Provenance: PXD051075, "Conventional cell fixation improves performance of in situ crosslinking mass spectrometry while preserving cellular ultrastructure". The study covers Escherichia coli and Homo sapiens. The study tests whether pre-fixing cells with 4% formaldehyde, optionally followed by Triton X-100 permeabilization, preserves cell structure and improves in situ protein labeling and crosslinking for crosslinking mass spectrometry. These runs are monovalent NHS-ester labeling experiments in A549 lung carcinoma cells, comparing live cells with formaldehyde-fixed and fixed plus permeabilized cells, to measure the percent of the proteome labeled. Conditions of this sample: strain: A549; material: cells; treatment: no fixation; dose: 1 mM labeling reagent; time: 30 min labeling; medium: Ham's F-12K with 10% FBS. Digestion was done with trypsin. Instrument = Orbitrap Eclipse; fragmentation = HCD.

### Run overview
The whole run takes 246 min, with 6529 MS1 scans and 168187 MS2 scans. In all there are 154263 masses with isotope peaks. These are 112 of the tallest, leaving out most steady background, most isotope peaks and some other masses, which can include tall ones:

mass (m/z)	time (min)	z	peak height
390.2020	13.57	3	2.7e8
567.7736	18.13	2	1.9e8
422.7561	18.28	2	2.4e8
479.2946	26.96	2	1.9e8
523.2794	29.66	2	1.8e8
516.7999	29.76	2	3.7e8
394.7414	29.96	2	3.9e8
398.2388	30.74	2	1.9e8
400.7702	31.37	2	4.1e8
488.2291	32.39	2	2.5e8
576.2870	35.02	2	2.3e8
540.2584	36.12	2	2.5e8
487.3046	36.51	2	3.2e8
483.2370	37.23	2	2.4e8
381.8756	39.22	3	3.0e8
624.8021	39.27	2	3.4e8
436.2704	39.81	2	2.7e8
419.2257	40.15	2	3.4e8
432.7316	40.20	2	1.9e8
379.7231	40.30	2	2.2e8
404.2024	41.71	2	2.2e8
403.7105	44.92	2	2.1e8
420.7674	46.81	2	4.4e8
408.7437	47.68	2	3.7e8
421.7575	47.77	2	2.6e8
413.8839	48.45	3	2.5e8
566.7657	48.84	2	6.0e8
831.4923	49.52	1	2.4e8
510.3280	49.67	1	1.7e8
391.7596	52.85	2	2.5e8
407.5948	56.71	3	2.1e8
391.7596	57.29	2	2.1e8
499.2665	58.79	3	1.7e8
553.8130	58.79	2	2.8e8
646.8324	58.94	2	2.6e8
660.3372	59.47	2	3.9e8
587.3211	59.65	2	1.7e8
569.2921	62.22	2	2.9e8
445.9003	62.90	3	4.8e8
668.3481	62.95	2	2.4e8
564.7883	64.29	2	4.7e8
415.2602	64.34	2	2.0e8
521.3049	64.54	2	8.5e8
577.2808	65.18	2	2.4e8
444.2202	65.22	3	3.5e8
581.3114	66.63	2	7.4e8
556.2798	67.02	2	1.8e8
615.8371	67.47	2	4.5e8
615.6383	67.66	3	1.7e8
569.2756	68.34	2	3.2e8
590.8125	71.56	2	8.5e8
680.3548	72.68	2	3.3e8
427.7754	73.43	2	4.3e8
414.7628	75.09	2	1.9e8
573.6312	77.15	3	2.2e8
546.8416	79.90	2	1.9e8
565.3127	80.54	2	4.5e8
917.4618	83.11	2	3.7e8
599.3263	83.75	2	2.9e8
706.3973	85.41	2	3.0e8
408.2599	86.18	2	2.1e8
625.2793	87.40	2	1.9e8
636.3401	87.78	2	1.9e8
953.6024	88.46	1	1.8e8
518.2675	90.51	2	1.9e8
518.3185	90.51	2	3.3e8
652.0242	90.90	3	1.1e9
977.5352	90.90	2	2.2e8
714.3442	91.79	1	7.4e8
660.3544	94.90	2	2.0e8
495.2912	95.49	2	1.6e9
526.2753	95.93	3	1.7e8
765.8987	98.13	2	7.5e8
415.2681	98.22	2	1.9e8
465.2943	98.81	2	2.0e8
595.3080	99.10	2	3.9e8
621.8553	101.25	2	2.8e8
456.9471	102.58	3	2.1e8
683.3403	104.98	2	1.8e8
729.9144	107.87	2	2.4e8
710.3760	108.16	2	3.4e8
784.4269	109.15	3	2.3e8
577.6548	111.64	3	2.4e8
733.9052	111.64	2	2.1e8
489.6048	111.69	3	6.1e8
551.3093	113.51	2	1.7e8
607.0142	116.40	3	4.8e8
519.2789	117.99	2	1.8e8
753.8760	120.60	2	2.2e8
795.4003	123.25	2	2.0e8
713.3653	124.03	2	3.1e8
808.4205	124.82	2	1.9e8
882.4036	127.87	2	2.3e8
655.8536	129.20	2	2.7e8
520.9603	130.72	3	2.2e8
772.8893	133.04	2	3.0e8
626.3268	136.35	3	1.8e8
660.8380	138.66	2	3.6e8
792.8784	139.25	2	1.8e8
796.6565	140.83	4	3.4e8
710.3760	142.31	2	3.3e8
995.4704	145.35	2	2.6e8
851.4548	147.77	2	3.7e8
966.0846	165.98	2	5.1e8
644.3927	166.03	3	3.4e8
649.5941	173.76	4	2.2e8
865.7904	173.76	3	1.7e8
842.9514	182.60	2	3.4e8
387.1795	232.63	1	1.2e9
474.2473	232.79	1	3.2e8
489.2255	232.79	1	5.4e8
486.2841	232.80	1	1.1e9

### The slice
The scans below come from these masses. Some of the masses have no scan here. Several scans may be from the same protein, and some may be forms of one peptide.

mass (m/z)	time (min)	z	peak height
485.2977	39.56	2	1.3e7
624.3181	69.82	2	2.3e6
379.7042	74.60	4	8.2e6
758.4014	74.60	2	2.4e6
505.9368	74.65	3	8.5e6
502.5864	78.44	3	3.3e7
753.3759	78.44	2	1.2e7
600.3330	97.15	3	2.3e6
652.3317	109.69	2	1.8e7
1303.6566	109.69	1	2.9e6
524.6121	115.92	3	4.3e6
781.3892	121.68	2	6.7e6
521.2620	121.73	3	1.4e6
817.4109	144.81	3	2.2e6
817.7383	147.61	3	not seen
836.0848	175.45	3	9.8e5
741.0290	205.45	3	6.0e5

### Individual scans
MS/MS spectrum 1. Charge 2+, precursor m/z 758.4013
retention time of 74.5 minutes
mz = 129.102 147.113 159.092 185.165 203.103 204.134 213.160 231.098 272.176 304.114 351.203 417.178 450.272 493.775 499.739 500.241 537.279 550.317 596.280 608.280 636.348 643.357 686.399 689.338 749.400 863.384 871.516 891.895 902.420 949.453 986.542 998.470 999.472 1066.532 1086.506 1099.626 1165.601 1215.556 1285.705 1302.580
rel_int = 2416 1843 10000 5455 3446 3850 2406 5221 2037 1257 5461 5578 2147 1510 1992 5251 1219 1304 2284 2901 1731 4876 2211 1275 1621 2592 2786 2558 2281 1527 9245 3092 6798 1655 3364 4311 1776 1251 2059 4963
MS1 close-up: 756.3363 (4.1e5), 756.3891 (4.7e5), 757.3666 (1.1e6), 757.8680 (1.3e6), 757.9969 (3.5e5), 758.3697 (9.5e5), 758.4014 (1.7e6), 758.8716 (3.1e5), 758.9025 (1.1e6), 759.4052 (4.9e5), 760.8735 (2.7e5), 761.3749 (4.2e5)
Peak assignments:
y1 +K	147.113
y2 +G	204.134
y3 +F	351.203
y4 +V	450.272
y6 +HV	686.399
y8 +GK	871.516
y9 +D	986.542
y9^2	493.775
y10 +L	1099.626
y10^2	550.317
y11 +W	1285.705
y11^2	643.357
b2 +TE	231.098
b3 +W	417.178
b9	1066.532
b10 +V	1165.601
y1-18	129.102
b8-18	949.453
a2	203.103
prec-18^2	749.400
imm(W)	159.092
Best hit: TEWLDGKHVVFGK [99%]
From: Peptidyl-prolyl cis-trans isomerase A (PPIA, P62937)

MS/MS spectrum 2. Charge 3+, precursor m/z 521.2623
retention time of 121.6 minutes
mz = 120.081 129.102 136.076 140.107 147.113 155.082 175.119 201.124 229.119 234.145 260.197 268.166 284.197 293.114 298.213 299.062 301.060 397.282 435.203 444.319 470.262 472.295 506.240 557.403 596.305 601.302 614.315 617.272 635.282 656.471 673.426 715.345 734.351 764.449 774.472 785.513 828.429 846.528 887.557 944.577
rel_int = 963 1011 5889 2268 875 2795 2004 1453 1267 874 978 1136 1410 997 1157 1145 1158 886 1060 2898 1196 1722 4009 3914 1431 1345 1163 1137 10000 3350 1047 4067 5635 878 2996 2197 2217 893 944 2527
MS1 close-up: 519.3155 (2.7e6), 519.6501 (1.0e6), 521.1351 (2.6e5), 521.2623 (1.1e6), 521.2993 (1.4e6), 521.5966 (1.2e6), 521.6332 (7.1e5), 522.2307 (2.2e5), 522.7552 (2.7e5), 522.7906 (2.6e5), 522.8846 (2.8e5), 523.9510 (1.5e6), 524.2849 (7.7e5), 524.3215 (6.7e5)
Peak assignments:
y1 +R	175.119
y3 +ME	435.203
y4 +A	506.240
y5 +E	635.282
y6 +V	734.351
b2 +VK[+56.0262]	284.197
b4 +EG	470.262
b5 +M	601.302
b6 +N	715.345
b7 +I	828.429
y5-18	617.272
int(VE-28)	201.124
int(VE)	229.119
Best hit: VK[+56.0262]EGMNIVEAMER [60%]; else none of these [40%]
From: Peptidyl-prolyl cis-trans isomerase A (PPIA, P62937), if the peptide is right

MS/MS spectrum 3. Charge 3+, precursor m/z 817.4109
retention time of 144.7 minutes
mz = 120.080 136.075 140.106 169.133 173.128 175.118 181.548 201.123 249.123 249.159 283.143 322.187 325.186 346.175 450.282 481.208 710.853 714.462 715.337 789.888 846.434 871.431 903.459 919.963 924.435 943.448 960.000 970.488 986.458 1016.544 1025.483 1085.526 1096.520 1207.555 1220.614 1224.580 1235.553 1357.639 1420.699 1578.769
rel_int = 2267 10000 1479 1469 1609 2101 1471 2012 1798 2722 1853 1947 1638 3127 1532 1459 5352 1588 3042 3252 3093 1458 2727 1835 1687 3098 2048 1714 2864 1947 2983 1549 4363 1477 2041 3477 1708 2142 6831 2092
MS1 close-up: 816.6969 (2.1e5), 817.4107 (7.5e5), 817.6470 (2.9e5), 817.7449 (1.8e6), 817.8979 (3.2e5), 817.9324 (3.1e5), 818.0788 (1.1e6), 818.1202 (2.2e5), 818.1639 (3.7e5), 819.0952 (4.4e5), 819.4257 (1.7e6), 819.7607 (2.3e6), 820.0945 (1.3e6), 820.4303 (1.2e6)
Peak assignments:
y1 +R	175.118
y3 +FK	450.282
y7	924.435
y8 +T	1025.483
y9 +A	1096.520
y10 +Q	1224.580
y12 +PV	1420.699
y12^2	710.853
y14 +GT	1578.769
y14^2	789.888
y15^2 +I	846.434
y16^2 +F	919.963
y17^2 +T	970.488
b2 +IS	201.123
y10-17	1207.555
b3-18	346.175
a2	173.128
int(FT)	249.123
int(PVQ)	325.186
imm(F)	120.080
imm(Y)	136.075
Best hit: ISYFTFIGTPVQATNMNDFKR [99%]
From: Thioredoxin-like protein 1 (TXNL1, O43396)

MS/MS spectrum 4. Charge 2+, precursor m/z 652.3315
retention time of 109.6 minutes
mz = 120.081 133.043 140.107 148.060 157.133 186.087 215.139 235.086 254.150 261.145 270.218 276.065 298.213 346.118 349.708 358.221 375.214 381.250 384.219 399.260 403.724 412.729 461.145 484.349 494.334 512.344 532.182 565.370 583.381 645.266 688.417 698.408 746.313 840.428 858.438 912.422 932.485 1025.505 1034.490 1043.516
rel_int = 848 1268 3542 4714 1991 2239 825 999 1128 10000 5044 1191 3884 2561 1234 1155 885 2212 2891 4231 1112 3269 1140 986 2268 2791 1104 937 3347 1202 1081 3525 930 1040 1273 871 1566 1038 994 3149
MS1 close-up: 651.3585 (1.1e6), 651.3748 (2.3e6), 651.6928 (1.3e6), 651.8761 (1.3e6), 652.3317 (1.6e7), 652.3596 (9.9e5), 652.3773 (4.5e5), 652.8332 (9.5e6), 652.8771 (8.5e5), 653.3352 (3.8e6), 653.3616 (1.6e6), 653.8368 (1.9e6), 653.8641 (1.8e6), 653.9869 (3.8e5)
Peak assignments:
y1 +E	148.060
y2 +L	261.145
b2 +[+56.0262]-KI	298.213
b3 +T	399.260
b4 +I	512.344
b5 +A	583.381
b6 +D	698.408
b6^2	349.708
b7 +C[+57.0215]	858.438
b9 +GQ	1043.516
b3-18	381.250
b4-18	494.334
b5-18	565.370
b7-18	840.428
b9-18	1025.505
a1	157.133
a2	270.218
a4	484.349
int(GQ)	186.087
int(IT)	215.139
int(DC[+57.0215])	276.065
int(C[+57.0215]GQ)	346.118
int(DC[+57.0215]GQ)	461.145
imm(C(cam))	133.043
Best hit: [+56.0262]-KITIADC[+57.0215]GQLE [50%]; else K[+56.0262]ITIADC[+57.0215]GQLE [35%]
The peaks do not settle the modification site.
From: Peptidyl-prolyl cis-trans isomerase A (PPIA, P62937)

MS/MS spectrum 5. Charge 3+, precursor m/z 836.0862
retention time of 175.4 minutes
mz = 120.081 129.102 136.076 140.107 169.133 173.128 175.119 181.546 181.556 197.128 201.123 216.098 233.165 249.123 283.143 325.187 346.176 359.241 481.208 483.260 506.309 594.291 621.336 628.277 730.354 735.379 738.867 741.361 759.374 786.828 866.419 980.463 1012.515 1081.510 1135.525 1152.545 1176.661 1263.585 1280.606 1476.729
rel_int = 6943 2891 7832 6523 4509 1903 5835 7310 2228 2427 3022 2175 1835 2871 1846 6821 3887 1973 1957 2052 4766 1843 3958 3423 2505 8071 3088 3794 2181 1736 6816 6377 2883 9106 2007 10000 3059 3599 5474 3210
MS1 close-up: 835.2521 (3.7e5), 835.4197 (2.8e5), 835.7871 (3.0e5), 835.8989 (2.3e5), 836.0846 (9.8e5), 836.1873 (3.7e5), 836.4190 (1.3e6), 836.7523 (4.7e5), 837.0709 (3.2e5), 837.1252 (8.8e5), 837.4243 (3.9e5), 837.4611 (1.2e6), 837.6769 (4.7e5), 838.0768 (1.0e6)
Relative to scan 3, this peptide measures about 56.03 Da heavier. Shared peaks include that scan's b2 and y1. Moved by the same mass: that scan's y3 to 506.309, y7 to 980.463, y8 to 1081.510, y9 to 1152.545, y10 to 1280.606.
Peak assignments:
y1 +R	175.119
y2 +K[+56.0262]	359.241
y3 +F	506.309
y4 +D	621.336
y5 +N	735.379
y6 +M	866.419
y7 +N	980.463
y8 +T	1081.510
y9 +A	1152.545
y10 +Q	1280.606
y12 +PV	1476.729
y12^2	738.867
b2 +IS	201.123
b6	759.374
y9-17	1135.525
y10-17	1263.585
y12-17^2	730.354
b3-18	346.176
b5-18	594.291
b6-18	741.361
b9-18	1012.515
a2	173.128
int(PV-28)	169.133
int(PV)	197.128
int(TN)	216.098
int(FT)	249.123
int(PVQ)	325.187
imm(F)	120.081
imm(Y)	136.076
Best hit: ISYFTFIGTPVQATNMNDFK[+56.0262]R [90%]
From: Thioredoxin-like protein 1 (TXNL1, O43396)

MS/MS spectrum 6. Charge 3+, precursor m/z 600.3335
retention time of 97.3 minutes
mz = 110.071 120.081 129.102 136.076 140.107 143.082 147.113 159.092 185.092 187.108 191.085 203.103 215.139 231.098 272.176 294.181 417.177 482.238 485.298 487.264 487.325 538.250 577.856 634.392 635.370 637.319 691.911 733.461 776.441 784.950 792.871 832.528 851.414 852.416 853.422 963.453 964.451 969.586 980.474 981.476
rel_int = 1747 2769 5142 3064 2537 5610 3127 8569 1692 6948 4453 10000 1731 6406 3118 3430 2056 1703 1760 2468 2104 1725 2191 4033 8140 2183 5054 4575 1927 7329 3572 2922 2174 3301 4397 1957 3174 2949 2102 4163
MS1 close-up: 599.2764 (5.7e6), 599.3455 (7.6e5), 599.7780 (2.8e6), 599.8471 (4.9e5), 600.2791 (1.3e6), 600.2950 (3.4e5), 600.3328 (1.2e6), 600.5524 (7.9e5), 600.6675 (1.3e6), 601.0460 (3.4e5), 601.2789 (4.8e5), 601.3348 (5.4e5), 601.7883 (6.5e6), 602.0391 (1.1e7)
Compared with scan 1, this peptide measures about 283.19 Da heavier. The peaks in common include scan 1's b2, b3 and y1. Shifted by that mass, divided by the ion's charge: scan 1's y2 to 487.325 (y4 here), y3 to 634.392 (y5 here), y4 to 733.461 (y6 here), y6 to 969.586 (y8 here), y9^2 to 635.370 (y11^2 here).
Peak assignments:
y1 +K	147.113
y4 +GK[+56.0262]V	487.325
y5 +F	634.392
y6 +V	733.461
y7 +V	832.528
y8 +H	969.586
y8^2	485.298
y10^2 +GK	577.856
y11^2 +D	635.370
y12^2 +L	691.911
y13^2 +W	784.950
b2 +TE	231.098
b3 +W	417.177
y1-18	129.102
y13-17^2	776.441
a2	203.103
imm(H)	110.071
imm(F)	120.081
imm(W)	159.092
Best hit: TEWLDGKHVVFGK[+56.0262]VK [85%]; else none of these [15%]
From: Peptidyl-prolyl cis-trans isomerase A (PPIA, P62937)

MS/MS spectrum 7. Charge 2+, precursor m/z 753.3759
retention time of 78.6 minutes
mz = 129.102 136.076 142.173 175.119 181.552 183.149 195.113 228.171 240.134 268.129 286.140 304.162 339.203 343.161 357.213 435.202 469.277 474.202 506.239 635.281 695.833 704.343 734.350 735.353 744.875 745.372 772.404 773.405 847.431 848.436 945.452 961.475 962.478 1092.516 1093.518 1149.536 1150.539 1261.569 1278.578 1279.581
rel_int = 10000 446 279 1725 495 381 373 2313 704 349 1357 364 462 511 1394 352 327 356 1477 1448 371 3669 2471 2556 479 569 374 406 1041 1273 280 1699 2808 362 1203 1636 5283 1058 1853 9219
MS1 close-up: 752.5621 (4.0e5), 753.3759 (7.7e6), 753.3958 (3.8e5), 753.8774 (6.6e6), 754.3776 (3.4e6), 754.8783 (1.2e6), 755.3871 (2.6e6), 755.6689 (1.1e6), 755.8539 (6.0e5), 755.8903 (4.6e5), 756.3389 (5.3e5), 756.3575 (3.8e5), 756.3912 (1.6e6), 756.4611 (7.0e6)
Peak assignments:
y1 +R	175.119
y2 +E	304.162
y3 +M	435.202
y4 +A	506.239
y5 +E	635.281
y6 +V	734.350
y7 +I	847.431
y8 +N	961.475
y9 +M	1092.516
y10 +G	1149.536
y11 +E	1278.578
b2 +VK	228.171
b3 +E	357.213
b7	772.404
b3-18	339.203
Best hit: VKEGMNIVEAMER [99%]
From: Peptidyl-prolyl cis-trans isomerase A (PPIA, P62937)

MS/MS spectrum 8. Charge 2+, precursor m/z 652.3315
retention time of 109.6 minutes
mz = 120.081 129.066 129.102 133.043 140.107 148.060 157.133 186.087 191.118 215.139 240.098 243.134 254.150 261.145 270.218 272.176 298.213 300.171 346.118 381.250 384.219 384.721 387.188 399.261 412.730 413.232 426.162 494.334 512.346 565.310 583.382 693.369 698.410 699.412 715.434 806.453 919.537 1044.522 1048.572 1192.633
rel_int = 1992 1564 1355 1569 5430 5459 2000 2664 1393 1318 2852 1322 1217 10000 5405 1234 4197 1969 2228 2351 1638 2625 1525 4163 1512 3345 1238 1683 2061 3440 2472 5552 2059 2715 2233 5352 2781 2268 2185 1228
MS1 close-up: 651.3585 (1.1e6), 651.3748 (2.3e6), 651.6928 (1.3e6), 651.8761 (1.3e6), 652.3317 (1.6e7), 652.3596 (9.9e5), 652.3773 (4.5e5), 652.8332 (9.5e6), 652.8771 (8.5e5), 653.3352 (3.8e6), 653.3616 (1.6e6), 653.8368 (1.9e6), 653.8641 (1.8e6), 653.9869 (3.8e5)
Peak assignments:
y1 +E	148.060
y2 +L	261.145
b2 +K[+56.0262]I	298.213
b3 +T	399.261
b4 +I	512.346
b5 +A	583.382
b6 +D	698.410
y2-18	243.134
b3-18	381.250
b4-18	494.334
a1	157.133
a2	270.218
int(C[+57.0215]GQ)	346.118
imm(C(cam))	133.043
Best hit: K[+56.0262]ITIADC[+57.0215]GQLE [85%]; else none of these [15%]
From: Peptidyl-prolyl cis-trans isomerase A (PPIA, P62937)

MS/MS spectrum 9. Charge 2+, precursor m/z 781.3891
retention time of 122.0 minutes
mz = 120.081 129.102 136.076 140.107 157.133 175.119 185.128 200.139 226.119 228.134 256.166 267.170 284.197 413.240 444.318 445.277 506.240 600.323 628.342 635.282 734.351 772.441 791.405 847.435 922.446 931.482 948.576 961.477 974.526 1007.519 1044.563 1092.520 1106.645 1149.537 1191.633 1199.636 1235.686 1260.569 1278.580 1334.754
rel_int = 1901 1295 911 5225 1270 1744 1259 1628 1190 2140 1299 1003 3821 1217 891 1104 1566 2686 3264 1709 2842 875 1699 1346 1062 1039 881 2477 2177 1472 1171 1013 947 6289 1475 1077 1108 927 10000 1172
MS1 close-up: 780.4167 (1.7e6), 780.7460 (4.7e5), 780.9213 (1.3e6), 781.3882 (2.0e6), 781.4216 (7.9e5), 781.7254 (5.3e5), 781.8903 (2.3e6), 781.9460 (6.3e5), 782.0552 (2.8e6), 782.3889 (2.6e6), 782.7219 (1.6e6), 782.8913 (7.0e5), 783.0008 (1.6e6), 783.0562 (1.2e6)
Compared with scan 7, this peptide measures about 56.03 Da heavier. Recurring here: that scan's y4, y5, y6, y7, y8, y9, y10 and y11. Shifted by that mass: that scan's b2 to 284.197, b3 to 413.240.
Peak assignments:
y1 +R	175.119
y4 +AME	506.240
y5 +E	635.282
y6 +V	734.351
y7 +I	847.435
y8 +N	961.477
y9 +M	1092.520
y10 +G	1149.537
y11 +E	1278.580
b2 +VK[+56.0262]	284.197
b3 +E	413.240
y11-18	1260.569
b2-17	267.170
int(NI-28)	200.139
int(NI)	228.134
Best hit: VK[+56.0262]EGMNIVEAMER [90%]
From: Peptidyl-prolyl cis-trans isomerase A (PPIA, P62937)

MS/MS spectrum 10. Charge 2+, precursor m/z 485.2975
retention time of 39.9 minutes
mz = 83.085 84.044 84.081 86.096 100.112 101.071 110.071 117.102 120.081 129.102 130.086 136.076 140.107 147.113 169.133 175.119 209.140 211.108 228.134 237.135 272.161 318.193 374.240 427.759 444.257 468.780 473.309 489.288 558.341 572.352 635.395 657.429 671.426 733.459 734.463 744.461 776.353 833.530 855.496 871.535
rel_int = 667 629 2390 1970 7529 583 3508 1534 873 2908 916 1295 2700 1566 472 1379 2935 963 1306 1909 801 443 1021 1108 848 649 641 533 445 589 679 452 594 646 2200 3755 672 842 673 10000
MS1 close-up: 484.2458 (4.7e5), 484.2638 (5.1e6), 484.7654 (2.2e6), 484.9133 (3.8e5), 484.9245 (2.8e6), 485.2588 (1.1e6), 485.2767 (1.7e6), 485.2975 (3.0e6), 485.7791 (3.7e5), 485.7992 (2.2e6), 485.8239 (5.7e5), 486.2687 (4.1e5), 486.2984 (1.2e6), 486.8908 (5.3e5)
Peak assignments:
y1 +K	147.113
y6	733.459
b2 +HV	237.135
y1-18	129.102
y1-17	130.086
b3-18	318.193
a2	209.140
imm(K-17)	84.081
imm(H)	110.071
imm(F)	120.081
Best hit: HVVFGK[+56.0262]VK [35%]; else none of these [65%]
From: Peptidyl-prolyl cis-trans isomerase A (PPIA, P62937), if the peptide is right

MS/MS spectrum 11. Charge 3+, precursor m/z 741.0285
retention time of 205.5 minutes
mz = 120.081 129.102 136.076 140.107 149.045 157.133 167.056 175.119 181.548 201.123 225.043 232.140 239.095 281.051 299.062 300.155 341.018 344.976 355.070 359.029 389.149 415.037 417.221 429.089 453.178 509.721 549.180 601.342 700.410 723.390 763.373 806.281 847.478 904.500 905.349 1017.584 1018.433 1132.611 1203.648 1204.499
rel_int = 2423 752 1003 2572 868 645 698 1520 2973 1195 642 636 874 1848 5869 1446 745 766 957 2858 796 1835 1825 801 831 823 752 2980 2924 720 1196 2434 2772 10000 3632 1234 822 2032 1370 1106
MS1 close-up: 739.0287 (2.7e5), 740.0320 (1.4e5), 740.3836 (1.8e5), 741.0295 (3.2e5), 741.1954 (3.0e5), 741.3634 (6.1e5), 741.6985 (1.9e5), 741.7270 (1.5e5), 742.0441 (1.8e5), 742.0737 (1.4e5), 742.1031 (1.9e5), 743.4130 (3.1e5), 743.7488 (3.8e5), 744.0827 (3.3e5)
Peak assignments:
y1 +R	175.119
y2 +G	232.140
y4 +NA	417.221
y5 +K[+56.0262]	601.342
y6 +V	700.410
y7 +F	847.478
y8 +G	904.500
y9 +I	1017.584
y10 +D	1132.611
y11 +A	1203.648
b3 +C[+57.0215]DL	389.149
b4 +C[+57.0215]	549.180
b6 +QE	806.281
b7 +V	905.349
b8 +L	1018.433
b10 +AD	1204.499
int(LAD)	300.155
imm(F)	120.081
Best hit: C[+57.0215]DLC[+57.0215]QEVLADIGFVK[+56.0262]NAGR [90%]
From: LIM and senescent cell antigen-like-containing domain protein 1 (LIMS1, P48059) (or a close relative)

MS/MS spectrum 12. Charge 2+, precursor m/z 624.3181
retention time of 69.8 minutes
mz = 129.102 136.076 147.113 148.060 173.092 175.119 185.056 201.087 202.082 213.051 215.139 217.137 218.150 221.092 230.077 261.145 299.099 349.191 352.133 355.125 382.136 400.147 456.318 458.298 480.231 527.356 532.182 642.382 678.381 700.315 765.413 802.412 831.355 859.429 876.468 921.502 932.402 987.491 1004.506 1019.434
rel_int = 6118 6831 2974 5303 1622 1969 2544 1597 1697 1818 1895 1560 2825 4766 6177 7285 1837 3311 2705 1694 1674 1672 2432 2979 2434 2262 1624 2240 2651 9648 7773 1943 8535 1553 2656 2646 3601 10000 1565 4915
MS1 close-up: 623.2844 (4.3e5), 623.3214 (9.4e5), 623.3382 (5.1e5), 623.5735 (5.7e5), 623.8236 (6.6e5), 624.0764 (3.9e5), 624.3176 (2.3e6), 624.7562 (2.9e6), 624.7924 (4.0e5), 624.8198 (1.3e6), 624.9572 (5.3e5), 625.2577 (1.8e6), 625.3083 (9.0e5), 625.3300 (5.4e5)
Compared with scan 8, the neutral mass is about 56.03 Da lighter. Shared peaks include scan 8's y1 and y2. Moved by the same mass: that scan's b4 to 456.318, b5 to 527.356, b6 to 642.382.
Peak assignments:
y1 +E	148.060
y2 +L	261.145
b4	456.318
b5 +A	527.356
b6 +D	642.382
b7 +C[+57.0215]	802.412
b8 +G	859.429
b9 +Q	987.491
Best hit: KITIADC[+57.0215]GQLE [99%]
From: Peptidyl-prolyl cis-trans isomerase A (PPIA, P62937)
Probably co-isolated: DNSTMGYMMAK, charge 2, m/z 624.76; its peaks: y1 147.113, y2 218.150, b2 230.077, y3 349.191, y4 480.231, y6 700.315, y7 831.355, y8 932.402, y9 1019.434

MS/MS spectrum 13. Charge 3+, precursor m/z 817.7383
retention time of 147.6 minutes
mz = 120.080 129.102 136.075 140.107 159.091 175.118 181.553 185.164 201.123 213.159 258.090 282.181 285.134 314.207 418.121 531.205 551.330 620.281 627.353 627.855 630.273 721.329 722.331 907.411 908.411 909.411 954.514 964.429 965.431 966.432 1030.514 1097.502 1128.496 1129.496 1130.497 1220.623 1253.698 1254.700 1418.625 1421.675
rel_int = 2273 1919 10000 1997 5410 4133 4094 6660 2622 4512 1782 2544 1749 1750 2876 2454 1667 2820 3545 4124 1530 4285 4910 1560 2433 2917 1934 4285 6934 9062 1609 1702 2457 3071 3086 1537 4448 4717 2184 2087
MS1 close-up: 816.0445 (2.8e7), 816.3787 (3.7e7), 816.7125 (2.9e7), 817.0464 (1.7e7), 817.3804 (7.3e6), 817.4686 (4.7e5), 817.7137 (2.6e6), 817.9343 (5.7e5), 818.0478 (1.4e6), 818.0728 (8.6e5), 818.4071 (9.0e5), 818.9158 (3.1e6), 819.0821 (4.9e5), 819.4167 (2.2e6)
Peak assignments:
y1 +R	175.118
y9	1097.502
y12 +PVQ	1421.675
b2 +IS	201.123
b9	1030.514
y7-18	907.411
imm(F)	120.080
imm(Y)	136.075
Best hit: ISYFTFIGTPVQATN[+0.9840]MNDFKR [30%]; else ISYFTFIGTPVQATNMN[+0.9840]DFKR [20%]; else none of these [50%]
The peaks do not settle the modification site.
From: Thioredoxin-like protein 1 (TXNL1, O43396), if the peptide is right

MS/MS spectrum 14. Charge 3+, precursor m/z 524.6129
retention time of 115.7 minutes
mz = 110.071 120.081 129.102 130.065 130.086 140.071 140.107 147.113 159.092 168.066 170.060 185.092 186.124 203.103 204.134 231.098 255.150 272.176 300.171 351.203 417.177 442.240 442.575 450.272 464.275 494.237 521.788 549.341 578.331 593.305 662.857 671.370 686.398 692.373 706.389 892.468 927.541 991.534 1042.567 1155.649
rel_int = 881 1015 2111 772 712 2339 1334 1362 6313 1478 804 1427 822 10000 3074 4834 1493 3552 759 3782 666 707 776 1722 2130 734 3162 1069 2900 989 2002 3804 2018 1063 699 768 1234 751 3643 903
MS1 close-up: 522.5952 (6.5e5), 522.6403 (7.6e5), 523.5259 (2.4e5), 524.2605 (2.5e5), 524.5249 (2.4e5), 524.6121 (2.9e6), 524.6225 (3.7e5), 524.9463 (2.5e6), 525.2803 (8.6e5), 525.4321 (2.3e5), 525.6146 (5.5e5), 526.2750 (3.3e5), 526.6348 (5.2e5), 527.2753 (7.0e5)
Compared with scan 1, the neutral mass is about 56.03 Da heavier. Shared peaks include scan 1's b2, b3, y1, y2, y3, y4 and y6. Moved by the same mass, divided by the ion's charge: that scan's y8 to 927.541, y9 to 1042.567, y9^2 to 521.788, y10 to 1155.649, y10^2 to 578.331.
Peak assignments:
y1 +K	147.113
y2 +G	204.134
y3 +F	351.203
y4 +V	450.272
y5 +V	549.341
y6 +H	686.398
y8 +GK[+56.0262]	927.541
y8^2	464.275
y9 +D	1042.567
y9^2	521.788
y10 +L	1155.649
y10^2	578.331
y11^2 +W	671.370
b2 +TE	231.098
b3 +W	417.177
y1-18	129.102
y1-17	130.086
y2-18	186.124
y11-17^2	662.857
a2	203.103
int(WL-28)	272.176
int(WL)	300.171
int(DGK[+56.0262]H)	494.237
imm(H)	110.071
imm(F)	120.081
imm(W)	159.092
Best hit: TEWLDGK[+56.0262]HVVFGK [90%]
From: Peptidyl-prolyl cis-trans isomerase A (PPIA, P62937)

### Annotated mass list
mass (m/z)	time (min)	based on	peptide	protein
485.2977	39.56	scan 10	HVVFGK[+56.0262]VK (only a guess)	PPIA, if the peptide is right
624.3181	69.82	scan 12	KITIADC[+57.0215]GQLE	PPIA
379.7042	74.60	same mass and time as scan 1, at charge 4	TEWLDGKHVVFGK	PPIA
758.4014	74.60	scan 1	TEWLDGKHVVFGK	PPIA
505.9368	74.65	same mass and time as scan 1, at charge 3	TEWLDGKHVVFGK	PPIA
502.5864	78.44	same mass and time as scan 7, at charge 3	VKEGMNIVEAMER	PPIA
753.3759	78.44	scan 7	VKEGMNIVEAMER	PPIA
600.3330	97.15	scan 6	TEWLDGKHVVFGK[+56.0262]VK	PPIA
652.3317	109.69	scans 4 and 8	K[+56.0262]ITIADC[+57.0215]GQLE	PPIA
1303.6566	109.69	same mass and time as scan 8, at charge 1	K[+56.0262]ITIADC[+57.0215]GQLE	PPIA
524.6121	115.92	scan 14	TEWLDGK[+56.0262]HVVFGK	PPIA
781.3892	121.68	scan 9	VK[+56.0262]EGMNIVEAMER	PPIA
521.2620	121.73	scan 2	VK[+56.0262]EGMNIVEAMER (uncertain)	PPIA, if the peptide is right
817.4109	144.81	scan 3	ISYFTFIGTPVQATNMNDFKR	TXNL1
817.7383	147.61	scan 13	ISYFTFIGTPVQATN[+0.9840]MNDFKR (only a guess)	TXNL1, if the peptide is right
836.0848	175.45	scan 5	ISYFTFIGTPVQATNMNDFK[+56.0262]R	TXNL1
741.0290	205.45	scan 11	C[+57.0215]DLC[+57.0215]QEVLADIGFVK[+56.0262]NAGR	LIMS1 (or a close relative)

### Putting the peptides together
- Scans 1, 4, 6, 7, 8, 9, 12 and 14: 4 peptides of Peptidyl-prolyl cis-trans isomerase A (PPIA, P62937). These scans cover residues 119-144 and 155-165 of its 165 residues. Scans 2 and 10 may belong here too.